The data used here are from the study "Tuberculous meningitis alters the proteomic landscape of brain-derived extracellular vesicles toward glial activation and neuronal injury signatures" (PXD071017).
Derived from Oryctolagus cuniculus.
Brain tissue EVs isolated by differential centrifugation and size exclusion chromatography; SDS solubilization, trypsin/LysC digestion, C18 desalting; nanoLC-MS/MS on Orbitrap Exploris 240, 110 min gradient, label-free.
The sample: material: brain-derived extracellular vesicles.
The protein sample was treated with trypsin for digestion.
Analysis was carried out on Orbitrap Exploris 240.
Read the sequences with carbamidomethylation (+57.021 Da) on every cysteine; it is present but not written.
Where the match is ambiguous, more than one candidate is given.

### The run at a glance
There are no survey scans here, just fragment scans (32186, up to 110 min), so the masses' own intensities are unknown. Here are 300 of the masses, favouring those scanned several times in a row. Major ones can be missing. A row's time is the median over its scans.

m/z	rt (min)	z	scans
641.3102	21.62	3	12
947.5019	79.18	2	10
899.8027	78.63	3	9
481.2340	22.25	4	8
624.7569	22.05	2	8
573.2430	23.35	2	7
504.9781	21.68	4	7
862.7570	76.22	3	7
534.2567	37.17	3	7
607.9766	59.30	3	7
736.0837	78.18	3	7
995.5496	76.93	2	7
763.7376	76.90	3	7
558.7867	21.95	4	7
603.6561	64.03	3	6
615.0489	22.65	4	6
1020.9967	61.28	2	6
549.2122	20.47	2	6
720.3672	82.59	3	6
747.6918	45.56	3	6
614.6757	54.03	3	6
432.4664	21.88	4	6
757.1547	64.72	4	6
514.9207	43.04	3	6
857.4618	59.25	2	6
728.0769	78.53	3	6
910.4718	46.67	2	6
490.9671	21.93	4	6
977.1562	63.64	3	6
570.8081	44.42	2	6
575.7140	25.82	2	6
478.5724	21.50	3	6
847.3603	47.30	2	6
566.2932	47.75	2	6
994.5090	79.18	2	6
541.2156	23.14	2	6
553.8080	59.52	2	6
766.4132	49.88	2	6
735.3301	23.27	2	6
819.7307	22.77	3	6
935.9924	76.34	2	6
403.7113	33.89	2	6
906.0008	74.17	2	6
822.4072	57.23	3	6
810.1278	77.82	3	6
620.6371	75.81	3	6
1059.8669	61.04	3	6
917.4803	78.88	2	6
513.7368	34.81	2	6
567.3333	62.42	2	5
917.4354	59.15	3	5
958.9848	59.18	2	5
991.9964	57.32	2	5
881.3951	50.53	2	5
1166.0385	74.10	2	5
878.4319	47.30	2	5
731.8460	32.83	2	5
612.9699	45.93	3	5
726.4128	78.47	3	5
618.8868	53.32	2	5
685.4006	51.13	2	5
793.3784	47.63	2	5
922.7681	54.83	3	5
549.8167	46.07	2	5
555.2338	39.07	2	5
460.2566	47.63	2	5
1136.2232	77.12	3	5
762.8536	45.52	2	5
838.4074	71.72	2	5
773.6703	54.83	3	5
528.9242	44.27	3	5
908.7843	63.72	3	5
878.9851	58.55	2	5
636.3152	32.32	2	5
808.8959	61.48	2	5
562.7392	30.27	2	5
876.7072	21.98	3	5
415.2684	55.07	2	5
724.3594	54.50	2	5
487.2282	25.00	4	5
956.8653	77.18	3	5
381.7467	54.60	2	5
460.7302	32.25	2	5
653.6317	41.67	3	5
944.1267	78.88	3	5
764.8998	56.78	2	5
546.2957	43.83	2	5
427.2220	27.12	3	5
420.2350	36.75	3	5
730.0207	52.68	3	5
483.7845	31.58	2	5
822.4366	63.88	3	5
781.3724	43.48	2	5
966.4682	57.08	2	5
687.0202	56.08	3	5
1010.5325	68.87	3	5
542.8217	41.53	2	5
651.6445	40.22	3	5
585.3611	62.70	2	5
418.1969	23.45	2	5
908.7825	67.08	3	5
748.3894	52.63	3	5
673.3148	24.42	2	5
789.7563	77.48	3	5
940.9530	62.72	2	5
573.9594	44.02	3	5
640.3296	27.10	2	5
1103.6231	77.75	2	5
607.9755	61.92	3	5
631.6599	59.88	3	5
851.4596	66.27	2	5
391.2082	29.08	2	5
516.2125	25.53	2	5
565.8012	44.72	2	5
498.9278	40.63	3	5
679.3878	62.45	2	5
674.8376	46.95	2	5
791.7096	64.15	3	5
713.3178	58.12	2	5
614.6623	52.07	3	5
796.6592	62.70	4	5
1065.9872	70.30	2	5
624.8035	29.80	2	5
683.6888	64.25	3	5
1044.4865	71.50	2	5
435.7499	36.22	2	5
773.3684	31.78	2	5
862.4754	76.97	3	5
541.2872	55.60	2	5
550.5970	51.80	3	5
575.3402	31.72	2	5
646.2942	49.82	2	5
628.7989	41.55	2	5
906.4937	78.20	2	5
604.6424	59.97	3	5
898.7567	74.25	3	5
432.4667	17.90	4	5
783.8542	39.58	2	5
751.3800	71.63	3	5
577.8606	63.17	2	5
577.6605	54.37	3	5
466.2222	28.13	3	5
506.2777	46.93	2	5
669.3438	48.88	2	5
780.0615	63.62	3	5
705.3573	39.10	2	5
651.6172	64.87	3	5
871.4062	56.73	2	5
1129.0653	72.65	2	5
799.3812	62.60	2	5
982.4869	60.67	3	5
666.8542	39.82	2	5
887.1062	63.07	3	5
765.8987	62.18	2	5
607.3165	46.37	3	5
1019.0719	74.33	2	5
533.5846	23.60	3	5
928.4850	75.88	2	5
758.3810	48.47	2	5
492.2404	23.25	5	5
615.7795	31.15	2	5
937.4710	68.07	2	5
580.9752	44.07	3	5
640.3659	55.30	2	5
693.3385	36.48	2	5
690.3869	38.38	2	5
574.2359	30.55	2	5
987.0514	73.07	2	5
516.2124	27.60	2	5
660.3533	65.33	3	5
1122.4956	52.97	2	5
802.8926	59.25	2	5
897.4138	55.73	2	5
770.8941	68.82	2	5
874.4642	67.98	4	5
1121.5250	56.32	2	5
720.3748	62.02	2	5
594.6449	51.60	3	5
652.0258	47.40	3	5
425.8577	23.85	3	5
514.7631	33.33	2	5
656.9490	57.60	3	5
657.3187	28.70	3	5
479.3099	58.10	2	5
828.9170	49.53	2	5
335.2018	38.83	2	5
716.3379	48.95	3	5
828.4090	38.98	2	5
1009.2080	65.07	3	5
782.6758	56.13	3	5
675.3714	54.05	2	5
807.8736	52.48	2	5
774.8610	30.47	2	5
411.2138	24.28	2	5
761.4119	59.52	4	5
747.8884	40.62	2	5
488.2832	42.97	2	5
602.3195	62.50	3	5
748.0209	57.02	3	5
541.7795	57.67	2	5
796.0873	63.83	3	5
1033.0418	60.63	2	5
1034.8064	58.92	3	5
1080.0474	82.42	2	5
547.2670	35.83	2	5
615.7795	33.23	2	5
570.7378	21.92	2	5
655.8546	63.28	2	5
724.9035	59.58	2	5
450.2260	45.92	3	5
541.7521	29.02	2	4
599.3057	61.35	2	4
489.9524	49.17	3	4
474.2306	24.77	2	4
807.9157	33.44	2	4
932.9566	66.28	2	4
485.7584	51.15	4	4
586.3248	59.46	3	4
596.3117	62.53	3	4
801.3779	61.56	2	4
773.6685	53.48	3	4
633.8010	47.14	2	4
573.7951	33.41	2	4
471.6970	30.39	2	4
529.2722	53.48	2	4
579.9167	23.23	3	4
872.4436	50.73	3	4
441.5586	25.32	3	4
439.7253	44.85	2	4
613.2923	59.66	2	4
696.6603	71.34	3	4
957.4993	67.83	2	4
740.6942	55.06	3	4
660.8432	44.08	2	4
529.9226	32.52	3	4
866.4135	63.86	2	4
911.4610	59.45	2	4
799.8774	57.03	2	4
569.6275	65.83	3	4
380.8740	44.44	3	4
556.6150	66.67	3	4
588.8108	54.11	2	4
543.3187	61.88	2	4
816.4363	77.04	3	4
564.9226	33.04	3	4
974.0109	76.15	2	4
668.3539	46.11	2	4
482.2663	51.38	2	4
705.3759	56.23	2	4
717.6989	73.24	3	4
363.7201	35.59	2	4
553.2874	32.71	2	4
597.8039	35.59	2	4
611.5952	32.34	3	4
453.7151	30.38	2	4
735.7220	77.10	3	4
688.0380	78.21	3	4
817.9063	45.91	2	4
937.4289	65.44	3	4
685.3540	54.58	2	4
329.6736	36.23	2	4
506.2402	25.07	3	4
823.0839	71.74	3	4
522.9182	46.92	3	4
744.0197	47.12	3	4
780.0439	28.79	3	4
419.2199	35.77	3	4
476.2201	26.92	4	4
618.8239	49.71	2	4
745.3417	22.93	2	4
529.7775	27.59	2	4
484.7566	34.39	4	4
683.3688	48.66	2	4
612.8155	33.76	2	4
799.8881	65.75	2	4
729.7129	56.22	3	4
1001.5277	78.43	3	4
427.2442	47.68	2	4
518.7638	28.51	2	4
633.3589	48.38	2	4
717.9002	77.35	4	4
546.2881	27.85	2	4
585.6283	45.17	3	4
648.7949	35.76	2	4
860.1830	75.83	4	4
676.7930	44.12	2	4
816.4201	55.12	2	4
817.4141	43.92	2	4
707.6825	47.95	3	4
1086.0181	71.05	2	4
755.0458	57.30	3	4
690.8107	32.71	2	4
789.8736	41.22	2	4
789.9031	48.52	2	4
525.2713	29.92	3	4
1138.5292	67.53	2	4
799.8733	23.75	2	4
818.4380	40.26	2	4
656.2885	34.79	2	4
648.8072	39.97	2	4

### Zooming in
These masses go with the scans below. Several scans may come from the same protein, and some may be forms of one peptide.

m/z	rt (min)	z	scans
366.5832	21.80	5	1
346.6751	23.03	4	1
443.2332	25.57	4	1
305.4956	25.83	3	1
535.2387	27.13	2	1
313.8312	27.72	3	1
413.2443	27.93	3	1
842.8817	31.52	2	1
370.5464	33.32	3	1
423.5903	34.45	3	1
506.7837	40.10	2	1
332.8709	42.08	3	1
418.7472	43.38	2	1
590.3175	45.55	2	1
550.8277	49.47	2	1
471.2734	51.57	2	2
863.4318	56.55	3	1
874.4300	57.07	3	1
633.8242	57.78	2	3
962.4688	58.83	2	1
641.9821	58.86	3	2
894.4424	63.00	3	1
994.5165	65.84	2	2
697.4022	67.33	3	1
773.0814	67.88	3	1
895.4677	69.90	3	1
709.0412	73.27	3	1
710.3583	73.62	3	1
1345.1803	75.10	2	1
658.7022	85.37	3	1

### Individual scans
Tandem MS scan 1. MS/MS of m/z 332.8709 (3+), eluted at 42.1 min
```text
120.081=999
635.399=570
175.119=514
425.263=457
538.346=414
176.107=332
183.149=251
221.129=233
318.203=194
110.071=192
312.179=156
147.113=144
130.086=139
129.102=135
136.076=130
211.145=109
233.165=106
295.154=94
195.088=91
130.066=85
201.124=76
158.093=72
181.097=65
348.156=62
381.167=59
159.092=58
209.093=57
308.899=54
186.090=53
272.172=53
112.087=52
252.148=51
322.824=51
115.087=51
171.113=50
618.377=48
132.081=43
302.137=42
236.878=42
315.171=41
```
Identified fragments:
mz,ion
120.081,imm(F)
635.399,y5
175.119,y1
425.263,y3
538.346,y4
183.149,internal-PL-CO
318.203,y5²⁺
110.071,imm(H)
312.179,y2
211.145,internal-PL
233.165,a2
295.154,y2-NH3
158.093,y1-NH3
112.087,imm(R-NH3)
618.377,y5-NH3
Putative IDs:
1. IFTPLLHR | 99%
From: Glucose-6-phosphate 1-dehydrogenase (G6PD, G1STZ4)

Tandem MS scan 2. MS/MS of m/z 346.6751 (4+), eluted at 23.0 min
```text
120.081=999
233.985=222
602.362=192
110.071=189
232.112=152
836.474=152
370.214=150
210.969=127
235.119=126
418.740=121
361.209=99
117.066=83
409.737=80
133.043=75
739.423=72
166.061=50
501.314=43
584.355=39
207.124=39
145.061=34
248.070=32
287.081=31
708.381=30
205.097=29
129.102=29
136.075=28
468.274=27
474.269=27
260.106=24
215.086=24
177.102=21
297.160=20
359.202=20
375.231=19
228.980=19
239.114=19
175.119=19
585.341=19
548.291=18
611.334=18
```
Identified fragments:
mz,ion
110.071,imm(H)
136.075,imm(Y)
375.231,y3
239.114,b2-H2O
175.119,y1
Putative IDs:
1. QQYEHSVHISR | 60%
From: SEC14 like lipid binding 2 (SEC14L2, A0A5F9D464), if the peptide is right

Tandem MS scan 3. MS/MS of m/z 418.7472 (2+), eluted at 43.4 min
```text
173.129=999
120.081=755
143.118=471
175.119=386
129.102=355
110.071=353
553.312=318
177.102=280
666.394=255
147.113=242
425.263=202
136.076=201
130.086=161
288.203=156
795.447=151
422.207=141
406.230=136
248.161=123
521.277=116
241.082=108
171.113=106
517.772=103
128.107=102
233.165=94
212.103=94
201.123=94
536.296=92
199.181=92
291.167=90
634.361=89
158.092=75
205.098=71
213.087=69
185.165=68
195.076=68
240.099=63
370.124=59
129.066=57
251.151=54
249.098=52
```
Identified fragments:
mz,ion
120.081,imm(F)
143.118,a2
129.102,y1-H2O
147.113,y1
130.086,y1-NH3
406.230,y4
248.161,y2
171.113,b2
Putative IDs:
1. GLLFSATK | 98%
From: SEC14 like lipid binding 2 (SEC14L2, A0A5F9D464)
Probable second peptide in the scan: GFLVMGSK, 2+, precursor 419.73. Ions: b2 205.098, y3 291.167, y4 422.207, y5 521.277, y6 634.361

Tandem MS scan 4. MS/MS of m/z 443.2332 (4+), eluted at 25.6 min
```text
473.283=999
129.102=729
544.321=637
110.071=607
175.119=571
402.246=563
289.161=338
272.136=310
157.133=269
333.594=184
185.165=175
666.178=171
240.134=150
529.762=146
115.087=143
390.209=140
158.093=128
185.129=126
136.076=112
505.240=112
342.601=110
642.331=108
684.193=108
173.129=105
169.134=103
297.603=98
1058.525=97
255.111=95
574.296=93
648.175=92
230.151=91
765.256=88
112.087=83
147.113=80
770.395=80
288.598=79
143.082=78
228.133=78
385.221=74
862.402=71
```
Identified fragments:
mz,ion
110.071,imm(H)
175.119,y1
289.161,y2
272.136,y2-NH3
158.093,y1-NH3
642.331,y6
112.087,imm(R-NH3)
770.395,y7
228.133,b2
Putative IDs:
1. LNSHINALHQGPQANR | 90%
From: Glucose-6-phosphate 1-dehydrogenase (G6PD, G1STZ4)

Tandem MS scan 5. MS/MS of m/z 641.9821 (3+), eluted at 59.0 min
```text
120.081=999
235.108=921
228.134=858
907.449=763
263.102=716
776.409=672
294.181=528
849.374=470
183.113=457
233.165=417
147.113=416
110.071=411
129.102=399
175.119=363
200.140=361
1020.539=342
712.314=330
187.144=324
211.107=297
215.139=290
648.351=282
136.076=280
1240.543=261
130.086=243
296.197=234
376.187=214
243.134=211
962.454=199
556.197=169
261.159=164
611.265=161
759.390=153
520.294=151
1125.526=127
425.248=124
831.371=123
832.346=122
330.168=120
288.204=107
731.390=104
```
Identified fragments:
mz,ion
120.081,imm(F)
228.134,b2
294.181,y2
849.374,y7
147.113,y1
110.071,imm(H)
129.102,y1-H2O
200.140,a2
712.314,y6
187.144,internal-TI-CO
211.107,b2-NH3
215.139,internal-TI
136.076,imm(Y)
1240.543,y10
130.086,y1-NH3
243.134,internal-LE
962.454,y8
611.265,y5
1125.526,y9
831.371,y7-H2O
832.346,y7-NH3
330.168,internal-TID
Putative IDs:
1. LNLETIDYLHTSDDFK | 99%
From: Galectin (LGALS1, G1TPZ1)
Probable second peptide in the scan: DFLMQQTMLR, 2+, precursor 641.82. Ions: y1 175.119, b2 263.102, y2 288.204, b3 376.187, y4 520.294, y5 648.351, y6 776.409, y7 907.449, y8 1020.539

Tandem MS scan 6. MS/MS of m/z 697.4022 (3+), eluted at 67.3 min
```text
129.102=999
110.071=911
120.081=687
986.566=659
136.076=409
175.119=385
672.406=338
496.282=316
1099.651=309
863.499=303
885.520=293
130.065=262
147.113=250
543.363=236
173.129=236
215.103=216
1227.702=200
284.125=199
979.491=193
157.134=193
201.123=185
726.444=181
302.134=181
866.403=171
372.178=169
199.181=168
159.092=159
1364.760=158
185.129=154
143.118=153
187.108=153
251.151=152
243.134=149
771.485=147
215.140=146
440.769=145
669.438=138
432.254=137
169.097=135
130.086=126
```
Identified fragments:
mz,ion
110.071,imm(H)
986.566,y9
175.119,y1
672.406,y6
496.282,b8²⁺
1099.651,y10
863.499,b7
885.520,y8
543.363,y5
1227.702,y11
157.134,internal-AI-CO
726.444,b6
372.178,internal-LEE
1364.760,y12
185.129,internal-AI
251.151,internal-IH
243.134,internal-LE
771.485,y7
215.140,internal-IT
432.254,b7²⁺
Putative IDs:
1. KLEEIIHQITNVEAIIAR | 99%
From: Rab3 GTPase-activating protein catalytic subunit (RAB3GAP1, A0A5F9DRF2)

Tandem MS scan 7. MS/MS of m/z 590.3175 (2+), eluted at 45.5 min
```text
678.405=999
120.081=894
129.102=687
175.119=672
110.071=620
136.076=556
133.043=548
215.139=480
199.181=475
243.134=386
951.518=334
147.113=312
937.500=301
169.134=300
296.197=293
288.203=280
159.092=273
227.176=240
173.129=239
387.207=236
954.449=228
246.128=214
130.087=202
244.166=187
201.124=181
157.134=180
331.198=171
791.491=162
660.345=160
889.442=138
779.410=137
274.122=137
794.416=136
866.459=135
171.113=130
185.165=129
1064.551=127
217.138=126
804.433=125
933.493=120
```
Identified fragments:
mz,ion
120.081,imm(F)
129.102,y1-H2O
215.139,a2
243.134,b2
147.113,y1
937.500,y9
130.087,y1-NH3
244.166,y2
331.198,y3
866.459,y8
Putative IDs:
1. LEATSSLFSPK | 99%
From: Serine--tRNA ligase, cytoplasmic (SARS1, G1SVJ5)
Probable second peptide in the scan: LLCIPVHGIR, 2+, precursor 589.35. Ions: y1 175.119, b2 227.176, y2 288.203, b3 387.207, y6 678.405, y7 791.491, y8 951.518

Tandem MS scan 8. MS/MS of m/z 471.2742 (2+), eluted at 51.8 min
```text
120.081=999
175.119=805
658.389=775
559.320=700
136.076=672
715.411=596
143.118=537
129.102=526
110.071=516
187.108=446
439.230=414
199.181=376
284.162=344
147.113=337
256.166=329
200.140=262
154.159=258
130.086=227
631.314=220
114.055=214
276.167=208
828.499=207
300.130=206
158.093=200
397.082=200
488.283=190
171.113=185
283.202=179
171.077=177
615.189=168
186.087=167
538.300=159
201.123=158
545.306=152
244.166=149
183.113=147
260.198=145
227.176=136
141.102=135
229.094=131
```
Identified fragments:
mz,ion
658.389,y6
559.320,y5
129.102,y1-H2O
284.162,b3
147.113,y1
256.166,a3
130.086,y1-NH3
114.055,b1
828.499,y8
300.130,internal-ANN
488.283,y4
171.077,b2
260.198,y2
Putative IDs:
1. [Acetyl]-AGLVANNLK | 99%
From: Galectin (LGALS1, G1TPZ1)

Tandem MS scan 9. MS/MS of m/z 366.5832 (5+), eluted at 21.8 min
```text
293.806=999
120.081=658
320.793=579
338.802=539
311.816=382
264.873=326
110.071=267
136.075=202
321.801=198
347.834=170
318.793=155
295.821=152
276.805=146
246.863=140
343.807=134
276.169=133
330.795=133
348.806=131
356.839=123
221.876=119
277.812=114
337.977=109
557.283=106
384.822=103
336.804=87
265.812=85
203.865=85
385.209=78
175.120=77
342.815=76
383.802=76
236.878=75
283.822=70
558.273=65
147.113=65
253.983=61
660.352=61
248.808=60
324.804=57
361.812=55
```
Identified fragments:
mz,ion
120.081,imm(F)
110.071,imm(H)
136.075,imm(Y)
276.169,y2
557.283,y5
175.120,y1
Putative IDs:
1. FYVRPSGHEGAASGHTR | 60%
From: phosphoribosylformylglycinamidine synthase (PFAS, A0A5F9D1V0), if the peptide is right

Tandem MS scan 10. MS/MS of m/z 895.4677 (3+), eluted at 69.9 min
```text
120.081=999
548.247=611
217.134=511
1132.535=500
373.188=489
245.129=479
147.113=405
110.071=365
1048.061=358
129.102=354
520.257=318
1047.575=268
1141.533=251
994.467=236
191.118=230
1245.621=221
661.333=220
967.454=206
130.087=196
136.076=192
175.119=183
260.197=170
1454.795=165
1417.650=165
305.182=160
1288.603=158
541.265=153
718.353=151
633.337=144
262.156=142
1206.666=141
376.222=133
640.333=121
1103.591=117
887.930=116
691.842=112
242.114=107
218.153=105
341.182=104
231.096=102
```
Identified fragments:
mz,ion
120.081,imm(F)
373.188,internal-PFQ
147.113,y1
129.102,y1-H2O
520.257,internal-FPFQ
1047.575,y19²⁺
191.118,a2
130.087,y1-NH3
260.197,y2
1454.795,y12
541.265,internal-PGSVAE
1206.666,y10
242.114,internal-PGS
341.182,internal-PGSV
Putative IDs:
1. AFPFQPGSVAEVTFSFNKEDLLIK | 60%
From: Galectin (LGALS1, G1TPZ1), if the peptide is right

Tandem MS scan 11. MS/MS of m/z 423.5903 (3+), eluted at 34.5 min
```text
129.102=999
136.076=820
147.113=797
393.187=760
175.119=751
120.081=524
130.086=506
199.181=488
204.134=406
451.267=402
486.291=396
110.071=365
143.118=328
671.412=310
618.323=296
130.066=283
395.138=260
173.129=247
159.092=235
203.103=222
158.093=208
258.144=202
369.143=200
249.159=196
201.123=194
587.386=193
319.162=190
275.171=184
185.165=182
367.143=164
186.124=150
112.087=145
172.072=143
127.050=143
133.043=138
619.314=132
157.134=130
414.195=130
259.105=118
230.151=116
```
Identified fragments:
mz,ion
129.102,y1-H2O
147.113,y1
130.086,y1-NH3
199.181,a2
486.291,y4
671.412,y6
130.066,y2-NH3²⁺
258.144,y2-H2O
259.105,internal-GNS
Putative IDs:
1. LIGNSLGKPLEK | 90%
From: Rab3 GTPase-activating protein catalytic subunit (RAB3GAP1, A0A5F9DRF2)

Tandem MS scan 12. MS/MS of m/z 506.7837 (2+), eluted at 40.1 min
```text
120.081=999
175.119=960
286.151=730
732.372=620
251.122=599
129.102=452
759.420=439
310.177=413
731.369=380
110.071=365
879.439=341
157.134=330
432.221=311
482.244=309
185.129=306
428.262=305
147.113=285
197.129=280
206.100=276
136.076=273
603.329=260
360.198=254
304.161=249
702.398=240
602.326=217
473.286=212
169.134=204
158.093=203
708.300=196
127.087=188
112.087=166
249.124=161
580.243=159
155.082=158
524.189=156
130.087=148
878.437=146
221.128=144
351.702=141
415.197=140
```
Identified fragments:
mz,ion
175.119,y1
129.102,a2
759.420,y7
702.398,y6
158.093,y1-NH3
112.087,imm(R-NH3)
351.702,y6²⁺
Putative IDs:
1. VGPGPSVMLR | 90%
From: phosphoribosylformylglycinamidine synthase (PFAS, A0A5F9D1V0)
Probable second peptide in the scan: MFEELGQR, 2+, precursor 505.24. Ions: y3 360.198, y4 473.286, y5 602.326, y6 731.369, y7 878.437

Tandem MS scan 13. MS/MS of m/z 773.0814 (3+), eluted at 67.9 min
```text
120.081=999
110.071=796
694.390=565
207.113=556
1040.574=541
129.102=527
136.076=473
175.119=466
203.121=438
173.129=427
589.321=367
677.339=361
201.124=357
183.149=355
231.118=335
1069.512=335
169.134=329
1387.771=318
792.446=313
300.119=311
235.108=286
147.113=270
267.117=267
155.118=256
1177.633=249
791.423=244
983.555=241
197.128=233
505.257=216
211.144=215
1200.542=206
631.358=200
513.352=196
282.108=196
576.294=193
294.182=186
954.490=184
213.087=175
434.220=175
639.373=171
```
Identified fragments:
mz,ion
120.081,imm(F)
110.071,imm(H)
694.390,y13²⁺
207.113,a2
1040.574,y10
175.119,y1
173.129,internal-SI-CO
589.321,y11²⁺
201.124,internal-SI
183.149,internal-IP-CO
169.134,internal-PV-CO
1387.771,y13
792.446,y15²⁺
300.119,internal-SPD
235.108,b2
1177.633,y11
983.555,y9
197.128,internal-PV
211.144,internal-IP
282.108,internal-SPD-H2O
294.182,internal-PVP
213.087,internal-PD
Putative IDs:
1. SFSPDSIPVPLHGPIDILAEGR | 90%
From: phosphoribosylformylglycinamidine synthase (PFAS, A0A5F9D1V0)

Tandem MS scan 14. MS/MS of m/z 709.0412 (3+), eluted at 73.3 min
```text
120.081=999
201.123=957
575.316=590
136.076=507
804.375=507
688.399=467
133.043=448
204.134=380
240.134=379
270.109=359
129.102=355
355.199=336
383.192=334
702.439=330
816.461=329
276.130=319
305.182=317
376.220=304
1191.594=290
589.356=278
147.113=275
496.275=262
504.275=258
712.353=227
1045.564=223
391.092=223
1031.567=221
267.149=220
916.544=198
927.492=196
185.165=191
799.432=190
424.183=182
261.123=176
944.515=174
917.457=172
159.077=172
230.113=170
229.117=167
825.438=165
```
Identified fragments: none
Putative IDs: none found

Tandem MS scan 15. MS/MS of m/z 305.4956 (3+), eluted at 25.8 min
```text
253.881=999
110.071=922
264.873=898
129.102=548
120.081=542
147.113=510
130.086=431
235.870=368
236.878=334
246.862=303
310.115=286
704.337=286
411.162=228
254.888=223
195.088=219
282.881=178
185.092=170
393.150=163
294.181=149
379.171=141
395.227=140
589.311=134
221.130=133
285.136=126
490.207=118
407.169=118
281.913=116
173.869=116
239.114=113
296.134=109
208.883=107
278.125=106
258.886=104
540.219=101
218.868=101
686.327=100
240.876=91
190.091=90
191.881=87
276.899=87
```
Identified fragments:
mz,ion
110.071,imm(H)
129.102,y1-H2O
120.081,imm(F)
147.113,y1
130.086,y1-NH3
310.115,internal-DGH
704.337,y6
411.162,internal-DGHT
294.181,y2
395.227,y3
589.311,y5
407.169,internal-PDGH
296.134,internal-GHT
278.125,internal-GHT-H2O
686.327,y6-H2O
Putative IDs:
1. LPDGHTFK | 99%
From: Galectin (LGALS1, G1TPZ1)

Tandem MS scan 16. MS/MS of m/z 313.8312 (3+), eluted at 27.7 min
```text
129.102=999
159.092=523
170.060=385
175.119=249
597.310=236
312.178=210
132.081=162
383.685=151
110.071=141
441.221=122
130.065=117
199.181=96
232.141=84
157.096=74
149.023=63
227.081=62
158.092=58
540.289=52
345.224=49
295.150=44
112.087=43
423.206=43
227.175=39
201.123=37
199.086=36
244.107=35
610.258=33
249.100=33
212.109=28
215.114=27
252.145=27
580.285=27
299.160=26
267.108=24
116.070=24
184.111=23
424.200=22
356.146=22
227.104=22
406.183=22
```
Identified fragments:
mz,ion
129.102,a2
159.092,imm(W)
175.119,y1
597.310,y5
312.178,y2
383.685,y6-NH3²⁺
110.071,imm(H)
441.221,y3
157.096,b2
158.092,y1-NH3
540.289,y4
295.150,y2-NH3
112.087,imm(R-NH3)
423.206,y3-H2O
244.107,internal-WG
249.100,internal-EH-H2O
212.109,y3-H2O²⁺
580.285,y5-NH3
299.160,y5²⁺
267.108,internal-EH
Putative IDs:
1. GVWGVEHR | 99%
From: Galectin (LGALS1, G1TPZ1)

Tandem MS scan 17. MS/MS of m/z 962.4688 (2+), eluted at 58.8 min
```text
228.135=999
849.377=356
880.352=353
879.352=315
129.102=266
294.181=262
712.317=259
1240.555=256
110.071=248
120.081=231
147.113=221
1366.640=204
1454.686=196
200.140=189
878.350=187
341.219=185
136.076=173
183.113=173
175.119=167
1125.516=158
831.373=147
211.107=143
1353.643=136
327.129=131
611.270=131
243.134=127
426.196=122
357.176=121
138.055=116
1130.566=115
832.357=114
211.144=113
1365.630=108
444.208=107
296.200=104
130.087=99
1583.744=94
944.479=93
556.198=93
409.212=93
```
Same neutral mass as scan 5, at another charge and at about the same time. Shared peaks include scan 5's b2, y1, y2, y5, y6, y7, y9 and y10.
Identified fragments:
mz,ion
228.135,b2
849.377,y7
129.102,y1-H2O
294.181,y2
712.317,y6
1240.555,y10
110.071,imm(H)
120.081,imm(F)
147.113,y1
1454.686,y12
200.140,a2
341.219,b3
136.076,imm(Y)
1125.516,y9
831.373,y7-H2O
211.107,b2-NH3
1353.643,y11
611.270,y5
243.134,internal-LE
357.176,internal-NLE
832.357,y7-NH3
130.087,y1-NH3
1583.744,y13
944.479,b8-H2O
409.212,y3
Putative IDs:
1. LNLETIDYLHTSDDFK | 99%
From: Galectin (LGALS1, G1TPZ1)

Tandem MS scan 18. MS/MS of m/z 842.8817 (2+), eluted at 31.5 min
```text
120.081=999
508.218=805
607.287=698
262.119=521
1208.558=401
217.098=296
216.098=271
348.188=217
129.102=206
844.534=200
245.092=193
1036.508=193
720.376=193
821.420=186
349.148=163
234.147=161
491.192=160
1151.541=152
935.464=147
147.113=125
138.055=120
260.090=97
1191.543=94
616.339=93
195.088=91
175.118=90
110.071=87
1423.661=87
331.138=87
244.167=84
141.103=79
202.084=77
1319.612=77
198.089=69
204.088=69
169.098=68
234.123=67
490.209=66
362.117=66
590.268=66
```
Identified fragments:
mz,ion
120.081,imm(F)
508.218,y4
607.287,y5
262.119,b2
1208.558,y11
216.098,internal-SQ
348.188,y3
129.102,y1-H2O
245.092,b2-NH3
1036.508,y9
720.376,y6
821.420,y7
349.148,b3
234.147,y2
491.192,y4-NH3
1151.541,y10
935.464,y8
147.113,y1
1191.543,y11-NH3
1423.661,y13
331.138,b3-H2O
202.084,internal-NS
198.089,internal-SQ-H2O
234.123,a2
490.209,y4-H2O
Putative IDs:
1. FNSQGDTNTIVCNSK | 99%
From: Galectin (LGALS1, G1TPZ1)

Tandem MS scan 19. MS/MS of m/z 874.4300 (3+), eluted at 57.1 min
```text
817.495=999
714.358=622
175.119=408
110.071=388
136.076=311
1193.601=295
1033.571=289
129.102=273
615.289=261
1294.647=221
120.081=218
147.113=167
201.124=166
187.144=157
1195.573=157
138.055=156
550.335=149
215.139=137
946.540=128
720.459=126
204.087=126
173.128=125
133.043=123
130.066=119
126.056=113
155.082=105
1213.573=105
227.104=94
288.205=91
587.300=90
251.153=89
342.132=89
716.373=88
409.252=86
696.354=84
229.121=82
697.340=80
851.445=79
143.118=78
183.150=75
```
Identified fragments:
mz,ion
817.495,y7
714.358,b6
175.119,y1
110.071,imm(H)
136.076,imm(Y)
1193.601,y10
1033.571,y9
615.289,b5
1294.647,y11
187.144,internal-TL-CO
550.335,y4
215.139,internal-TL
946.540,y8
133.043,imm(C(cam))
155.082,internal-PG
227.104,internal-PE
288.205,y2
251.153,internal-HL
342.132,internal-PED
409.252,y7²⁺
696.354,b6-H2O
Putative IDs:
1. YNSHLVPEDGTLTCSEPGIYVLR picked at isotope +1 | 90%
From: SEC14 like lipid binding 2 (SEC14L2, A0A5F9D464)

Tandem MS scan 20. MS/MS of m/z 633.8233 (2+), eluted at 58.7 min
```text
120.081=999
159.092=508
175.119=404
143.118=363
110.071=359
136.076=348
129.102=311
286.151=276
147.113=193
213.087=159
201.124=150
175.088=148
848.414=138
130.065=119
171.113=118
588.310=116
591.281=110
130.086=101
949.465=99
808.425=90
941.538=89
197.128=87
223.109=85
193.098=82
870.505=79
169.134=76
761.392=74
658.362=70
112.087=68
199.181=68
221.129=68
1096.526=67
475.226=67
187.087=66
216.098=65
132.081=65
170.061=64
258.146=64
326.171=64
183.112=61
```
Identified fragments:
mz,ion
120.081,imm(F)
159.092,imm(W)
143.118,a2
129.102,y1-H2O
147.113,y1
848.414,y7
171.113,b2
591.281,y4
130.086,y1-NH3
949.465,y8
761.392,y6
658.362,b7-H2O
1096.526,y9
475.226,y8²⁺
258.146,y2-H2O
Putative IDs:
1. GIFTSGIWEEK | 99%
From: Rab3 GTPase-activating protein catalytic subunit (RAB3GAP1, A0A5F9DRF2)

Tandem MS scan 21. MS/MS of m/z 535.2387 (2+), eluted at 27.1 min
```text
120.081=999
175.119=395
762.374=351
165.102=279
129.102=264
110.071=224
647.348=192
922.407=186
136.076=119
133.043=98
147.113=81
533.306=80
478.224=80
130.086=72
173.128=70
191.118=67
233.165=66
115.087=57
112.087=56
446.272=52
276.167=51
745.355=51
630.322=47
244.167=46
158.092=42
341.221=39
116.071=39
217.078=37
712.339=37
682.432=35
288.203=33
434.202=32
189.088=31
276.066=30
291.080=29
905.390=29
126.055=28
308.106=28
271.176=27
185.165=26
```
Identified fragments:
mz,ion
120.081,imm(F)
175.119,y1
762.374,y7
647.348,y6
922.407,y8
133.043,imm(C(cam))
533.306,y5
112.087,imm(R-NH3)
446.272,y4
745.355,y7-NH3
630.322,y6-NH3
158.092,y1-NH3
288.203,y2
276.066,internal-CD
308.106,b2
271.176,y2-NH3
Putative IDs:
1. FCDNSSAIR | 99%
From: phosphoribosylformylglycinamidine synthase (PFAS, A0A5F9D1V0)

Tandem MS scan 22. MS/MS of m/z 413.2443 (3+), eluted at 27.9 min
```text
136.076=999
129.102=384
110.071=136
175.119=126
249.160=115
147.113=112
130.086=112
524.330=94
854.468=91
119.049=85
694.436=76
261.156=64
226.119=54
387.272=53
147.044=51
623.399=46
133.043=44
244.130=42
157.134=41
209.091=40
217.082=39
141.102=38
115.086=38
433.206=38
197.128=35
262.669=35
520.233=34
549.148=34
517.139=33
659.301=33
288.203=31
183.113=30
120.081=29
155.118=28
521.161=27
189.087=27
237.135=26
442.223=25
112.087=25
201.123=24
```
Identified fragments:
mz,ion
110.071,imm(H)
175.119,y1
524.330,y4
854.468,y7
694.436,y6
387.272,y3
623.399,y5
133.043,imm(C(cam))
262.669,y4²⁺
288.203,y2
183.113,b2-NH3
112.087,imm(R-NH3)
Putative IDs:
1. KAALCAVHVIR | 99%
From: AP-1 complex subunit gamma (AP1G1, A0A5F9CCL7)

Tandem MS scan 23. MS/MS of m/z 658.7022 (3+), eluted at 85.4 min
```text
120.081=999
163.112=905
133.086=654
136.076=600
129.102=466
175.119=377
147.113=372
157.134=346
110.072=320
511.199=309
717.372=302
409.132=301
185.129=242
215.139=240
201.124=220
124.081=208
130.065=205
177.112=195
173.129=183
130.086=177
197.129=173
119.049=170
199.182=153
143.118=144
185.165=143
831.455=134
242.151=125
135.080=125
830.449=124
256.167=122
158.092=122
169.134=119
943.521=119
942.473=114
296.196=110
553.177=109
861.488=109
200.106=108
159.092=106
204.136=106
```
Identified fragments: none
Putative IDs: unknown

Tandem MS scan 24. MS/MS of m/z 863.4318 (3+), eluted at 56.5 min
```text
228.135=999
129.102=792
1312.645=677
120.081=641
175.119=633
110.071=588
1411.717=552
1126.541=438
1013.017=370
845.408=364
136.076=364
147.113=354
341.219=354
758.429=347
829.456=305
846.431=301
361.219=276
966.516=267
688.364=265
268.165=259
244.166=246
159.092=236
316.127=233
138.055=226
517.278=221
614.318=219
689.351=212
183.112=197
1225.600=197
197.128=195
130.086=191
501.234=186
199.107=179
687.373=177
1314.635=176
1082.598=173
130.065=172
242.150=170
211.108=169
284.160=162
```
Identified fragments:
mz,ion
228.135,b2
1312.645,y13
120.081,imm(F)
175.119,y1
110.071,imm(H)
1411.717,y14
1126.541,y11
1013.017,y20²⁺
341.219,internal-LGAV
829.456,y9
966.516,y10
517.278,y5
614.318,internal-PTSTNI
1225.600,y12
501.234,internal-PTSTN
199.107,internal-TP
687.373,y7
242.150,internal-AGL
211.108,b2-NH3
Putative IDs:
1. LNFSTPTSTNIVSVCHAAGLGAVDR picked at isotope +1 | 95%
From: phosphoribosylformylglycinamidine synthase (PFAS, A0A5F9D1V0)

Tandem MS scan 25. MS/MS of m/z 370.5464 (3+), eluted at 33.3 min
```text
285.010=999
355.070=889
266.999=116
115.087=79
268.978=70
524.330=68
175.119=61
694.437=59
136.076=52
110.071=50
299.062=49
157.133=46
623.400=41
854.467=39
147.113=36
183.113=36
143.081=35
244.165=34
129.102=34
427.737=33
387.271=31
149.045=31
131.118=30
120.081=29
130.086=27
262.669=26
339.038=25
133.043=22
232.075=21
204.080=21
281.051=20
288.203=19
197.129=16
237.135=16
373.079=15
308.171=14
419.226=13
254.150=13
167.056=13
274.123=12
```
Against scan 22, this peptide measures about 128.09 Da lighter. Recurring here: that scan's y1, y2, y3, y4, y4²⁺, y5, y6 and y7.
Identified fragments:
mz,ion
115.087,a2
524.330,y4
175.119,y1
694.437,y6
110.071,imm(H)
623.400,y5
854.467,y7
143.081,b2
427.737,y7²⁺
387.271,y3
262.669,y4²⁺
133.043,imm(C(cam))
288.203,y2
419.226,y7-NH3²⁺
Putative IDs:
1. AALCAVHVIR | 99%
From: AP-1 complex subunit gamma (AP1G1, A0A5F9CCL7)

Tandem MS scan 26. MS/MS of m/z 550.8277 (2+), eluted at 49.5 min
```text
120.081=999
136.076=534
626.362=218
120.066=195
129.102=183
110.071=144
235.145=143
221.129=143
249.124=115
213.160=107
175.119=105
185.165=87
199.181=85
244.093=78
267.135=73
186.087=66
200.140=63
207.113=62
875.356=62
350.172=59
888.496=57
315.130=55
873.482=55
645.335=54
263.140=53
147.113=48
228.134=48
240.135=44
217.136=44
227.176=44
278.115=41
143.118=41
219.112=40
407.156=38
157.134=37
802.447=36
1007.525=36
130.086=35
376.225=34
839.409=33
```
Identified fragments:
mz,ion
136.076,imm(Y)
626.362,y6
213.160,b2
175.119,y1
185.165,a2
888.496,y8
376.225,b3
Putative IDs:
1. VLYVPLSPGR | 90%
From: phosphoribosylformylglycinamidine synthase (PFAS, A0A5F9D1V0)

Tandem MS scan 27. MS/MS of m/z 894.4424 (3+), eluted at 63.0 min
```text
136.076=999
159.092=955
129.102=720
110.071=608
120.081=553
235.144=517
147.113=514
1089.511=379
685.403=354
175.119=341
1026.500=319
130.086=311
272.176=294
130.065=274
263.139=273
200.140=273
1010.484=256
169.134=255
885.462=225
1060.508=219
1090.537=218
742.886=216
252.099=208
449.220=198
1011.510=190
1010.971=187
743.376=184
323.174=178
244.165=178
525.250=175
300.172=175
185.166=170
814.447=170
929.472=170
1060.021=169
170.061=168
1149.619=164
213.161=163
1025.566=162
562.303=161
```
Identified fragments:
mz,ion
136.076,imm(Y)
159.092,imm(W)
235.144,a2
1089.511,y9
685.403,y6
175.119,y1
272.176,internal-WL-CO
263.139,b2
1010.484,y17²⁺
742.886,y13²⁺
449.220,b3
300.172,internal-WL
185.166,internal-LV-CO
814.447,y7
929.472,y8
1060.021,y18²⁺
213.161,internal-LV
562.303,b4
Putative IDs:
1. YVWLVYEQDGPLKCDEPVLSNR picked at isotope +1 | 90%
From: Phosphatidylethanolamine-binding protein 1 (PEBP1, Q8MK67)

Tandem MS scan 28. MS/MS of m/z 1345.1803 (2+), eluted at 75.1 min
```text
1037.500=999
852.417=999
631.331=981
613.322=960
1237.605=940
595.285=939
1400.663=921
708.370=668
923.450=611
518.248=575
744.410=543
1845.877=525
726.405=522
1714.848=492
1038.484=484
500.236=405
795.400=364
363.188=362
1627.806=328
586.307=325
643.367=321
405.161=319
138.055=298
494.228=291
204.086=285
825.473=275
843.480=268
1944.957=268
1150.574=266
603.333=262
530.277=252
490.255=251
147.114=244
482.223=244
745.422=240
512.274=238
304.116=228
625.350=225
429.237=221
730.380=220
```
Identified fragments: none
Putative IDs: none found
Seems to contain ions of: TTSDLLLVMSNLYSLNAGSLTMSEK, 2+, precursor 1344.68. Ions: y1 147.114, y3 363.188, b4 405.161, y4 494.228, b5 518.248, b6 631.331, b7 744.410, b8 843.480, y8 852.417, y9 923.450, y10 1037.500, y11 1150.574, y12 1237.605, y15 1627.806, y17 1845.877

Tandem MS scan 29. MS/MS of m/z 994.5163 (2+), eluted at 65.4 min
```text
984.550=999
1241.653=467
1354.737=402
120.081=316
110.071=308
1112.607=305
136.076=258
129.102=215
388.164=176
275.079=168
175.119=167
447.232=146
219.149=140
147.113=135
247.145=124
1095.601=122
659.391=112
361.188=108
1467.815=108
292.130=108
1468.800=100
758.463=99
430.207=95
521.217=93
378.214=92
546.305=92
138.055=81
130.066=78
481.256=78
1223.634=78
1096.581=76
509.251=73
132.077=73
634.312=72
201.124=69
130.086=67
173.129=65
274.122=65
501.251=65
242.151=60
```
Identified fragments:
mz,ion
984.550,y10
1241.653,y12
1354.737,y13
120.081,imm(F)
1112.607,y11
388.164,internal-NCL
175.119,y1
447.232,y5
219.149,a2
247.145,b2
659.391,y7
361.188,b3
1467.815,y14
758.463,y8
430.207,y5-NH3
521.217,b4
546.305,y6
1223.634,y12-H2O
634.312,b5
274.122,internal-CL
501.251,internal-NCLL
Putative IDs:
1. FVNCLLEQPEVLVSGAGR | 99%
From: Rab3 GTPase-activating protein catalytic subunit (RAB3GAP1, A0A5F9DRF2)

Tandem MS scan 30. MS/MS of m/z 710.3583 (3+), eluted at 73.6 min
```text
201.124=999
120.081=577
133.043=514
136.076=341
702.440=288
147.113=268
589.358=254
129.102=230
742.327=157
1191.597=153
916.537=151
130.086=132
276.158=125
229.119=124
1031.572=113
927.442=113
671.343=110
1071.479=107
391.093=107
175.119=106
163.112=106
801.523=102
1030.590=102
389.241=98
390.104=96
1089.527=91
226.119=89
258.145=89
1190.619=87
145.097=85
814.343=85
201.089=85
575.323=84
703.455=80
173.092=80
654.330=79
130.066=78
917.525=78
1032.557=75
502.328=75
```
Identified fragments:
mz,ion
120.081,imm(F)
133.043,imm(C(cam))
147.113,y1
129.102,y1-H2O
130.086,y1-NH3
927.442,b8
671.343,y5
1089.527,y9
814.343,b7
654.330,b6
Putative IDs:
1. KADNPQCLLGDFVTEFFK | 90%
From: Rab3 GTPase-activating protein catalytic subunit (RAB3GAP1, A0A5F9DRF2)
Probable second peptide in the scan: DICNDVLSLLEK, 2+, precursor 709.86. Ions: b2 229.119, y2 276.158, y3 389.241, y4 502.328, y5 589.358, y6 702.440, y8 916.537, y10 1190.619

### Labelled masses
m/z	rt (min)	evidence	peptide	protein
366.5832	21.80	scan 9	FYVRPSGHEGAASGHTR (uncertain)	PFAS, if the peptide is right
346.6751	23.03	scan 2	QQYEHSVHISR (uncertain)	SEC14L2, if the peptide is right
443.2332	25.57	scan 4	LNSHINALHQGPQANR	G6PD
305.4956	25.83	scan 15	LPDGHTFK	LGALS1
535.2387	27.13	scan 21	FCDNSSAIR	PFAS
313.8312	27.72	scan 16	GVWGVEHR	LGALS1
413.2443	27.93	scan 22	KAALCAVHVIR	AP1G1
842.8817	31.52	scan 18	FNSQGDTNTIVCNSK	LGALS1
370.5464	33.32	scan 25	AALCAVHVIR	AP1G1
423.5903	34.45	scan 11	LIGNSLGKPLEK	RAB3GAP1
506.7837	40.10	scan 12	VGPGPSVMLR	PFAS
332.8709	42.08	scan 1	IFTPLLHR	G6PD
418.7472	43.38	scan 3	GLLFSATK	SEC14L2
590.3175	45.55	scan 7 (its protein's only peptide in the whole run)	LEATSSLFSPK	SARS1 (rests on one peptide)
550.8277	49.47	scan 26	VLYVPLSPGR	PFAS
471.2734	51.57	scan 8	[Acetyl]-AGLVANNLK	LGALS1
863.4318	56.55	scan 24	LNFSTPTSTNIVSVCHAAGLGAVDR picked at isotope +1	PFAS
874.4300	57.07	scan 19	YNSHLVPEDGTLTCSEPGIYVLR picked at isotope +1	SEC14L2
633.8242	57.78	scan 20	GIFTSGIWEEK	RAB3GAP1
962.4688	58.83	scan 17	LNLETIDYLHTSDDFK	LGALS1
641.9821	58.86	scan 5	LNLETIDYLHTSDDFK	LGALS1
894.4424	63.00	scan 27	YVWLVYEQDGPLKCDEPVLSNR picked at isotope +1	PEBP1
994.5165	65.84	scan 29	FVNCLLEQPEVLVSGAGR	RAB3GAP1
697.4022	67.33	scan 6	KLEEIIHQITNVEAIIAR	RAB3GAP1
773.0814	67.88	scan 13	SFSPDSIPVPLHGPIDILAEGR	PFAS
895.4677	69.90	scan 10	AFPFQPGSVAEVTFSFNKEDLLIK (uncertain)	LGALS1, if the peptide is right
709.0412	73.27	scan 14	not assigned	-
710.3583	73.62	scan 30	KADNPQCLLGDFVTEFFK	RAB3GAP1
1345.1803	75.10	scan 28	not assigned	-
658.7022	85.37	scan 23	not assigned	-

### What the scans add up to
- Scans 1 and 4: 2 peptides of Glucose-6-phosphate 1-dehydrogenase (G6PD, G1STZ4). These scans cover residues 153-168 and 496-503 of its 581 residues.
- Scans 3 and 19: 2 peptides of SEC14 like lipid binding 2 (SEC14L2, A0A5F9D464). These scans cover residues 36-43 and 268-290 of its 329 residues. Scan 2 may belong here too.
- Scans 5, 8, 15, 16, 17 and 18: 5 peptides of Galectin (LGALS1, G1TPZ1). These scans cover residues 2-10, 49-63, 66-73, 100-107 and 112-127 of its 134 residues. Scan 10 may belong here too.
- Scans 6, 11, 20, 29 and 30: 5 peptides of Rab3 GTPase-activating protein catalytic subunit (RAB3GAP1, A0A5F9DRF2). These scans cover residues 39-61, 316-333, 829-846 and 871-888 of its 989 residues.
- Scans 12, 13, 21, 24 and 26: 5 peptides of phosphoribosylformylglycinamidine synthase (PFAS, A0A5F9D1V0). These scans cover residues 94-118, 160-181, 298-306, 876-885 and 1235-1244 of its 1362 residues. Scan 9 may belong here too.
- Scans 22 and 25: 2 peptides of AP-1 complex subunit gamma (AP1G1, A0A5F9CCL7). These scans cover residues 156-166 of its 825 residues.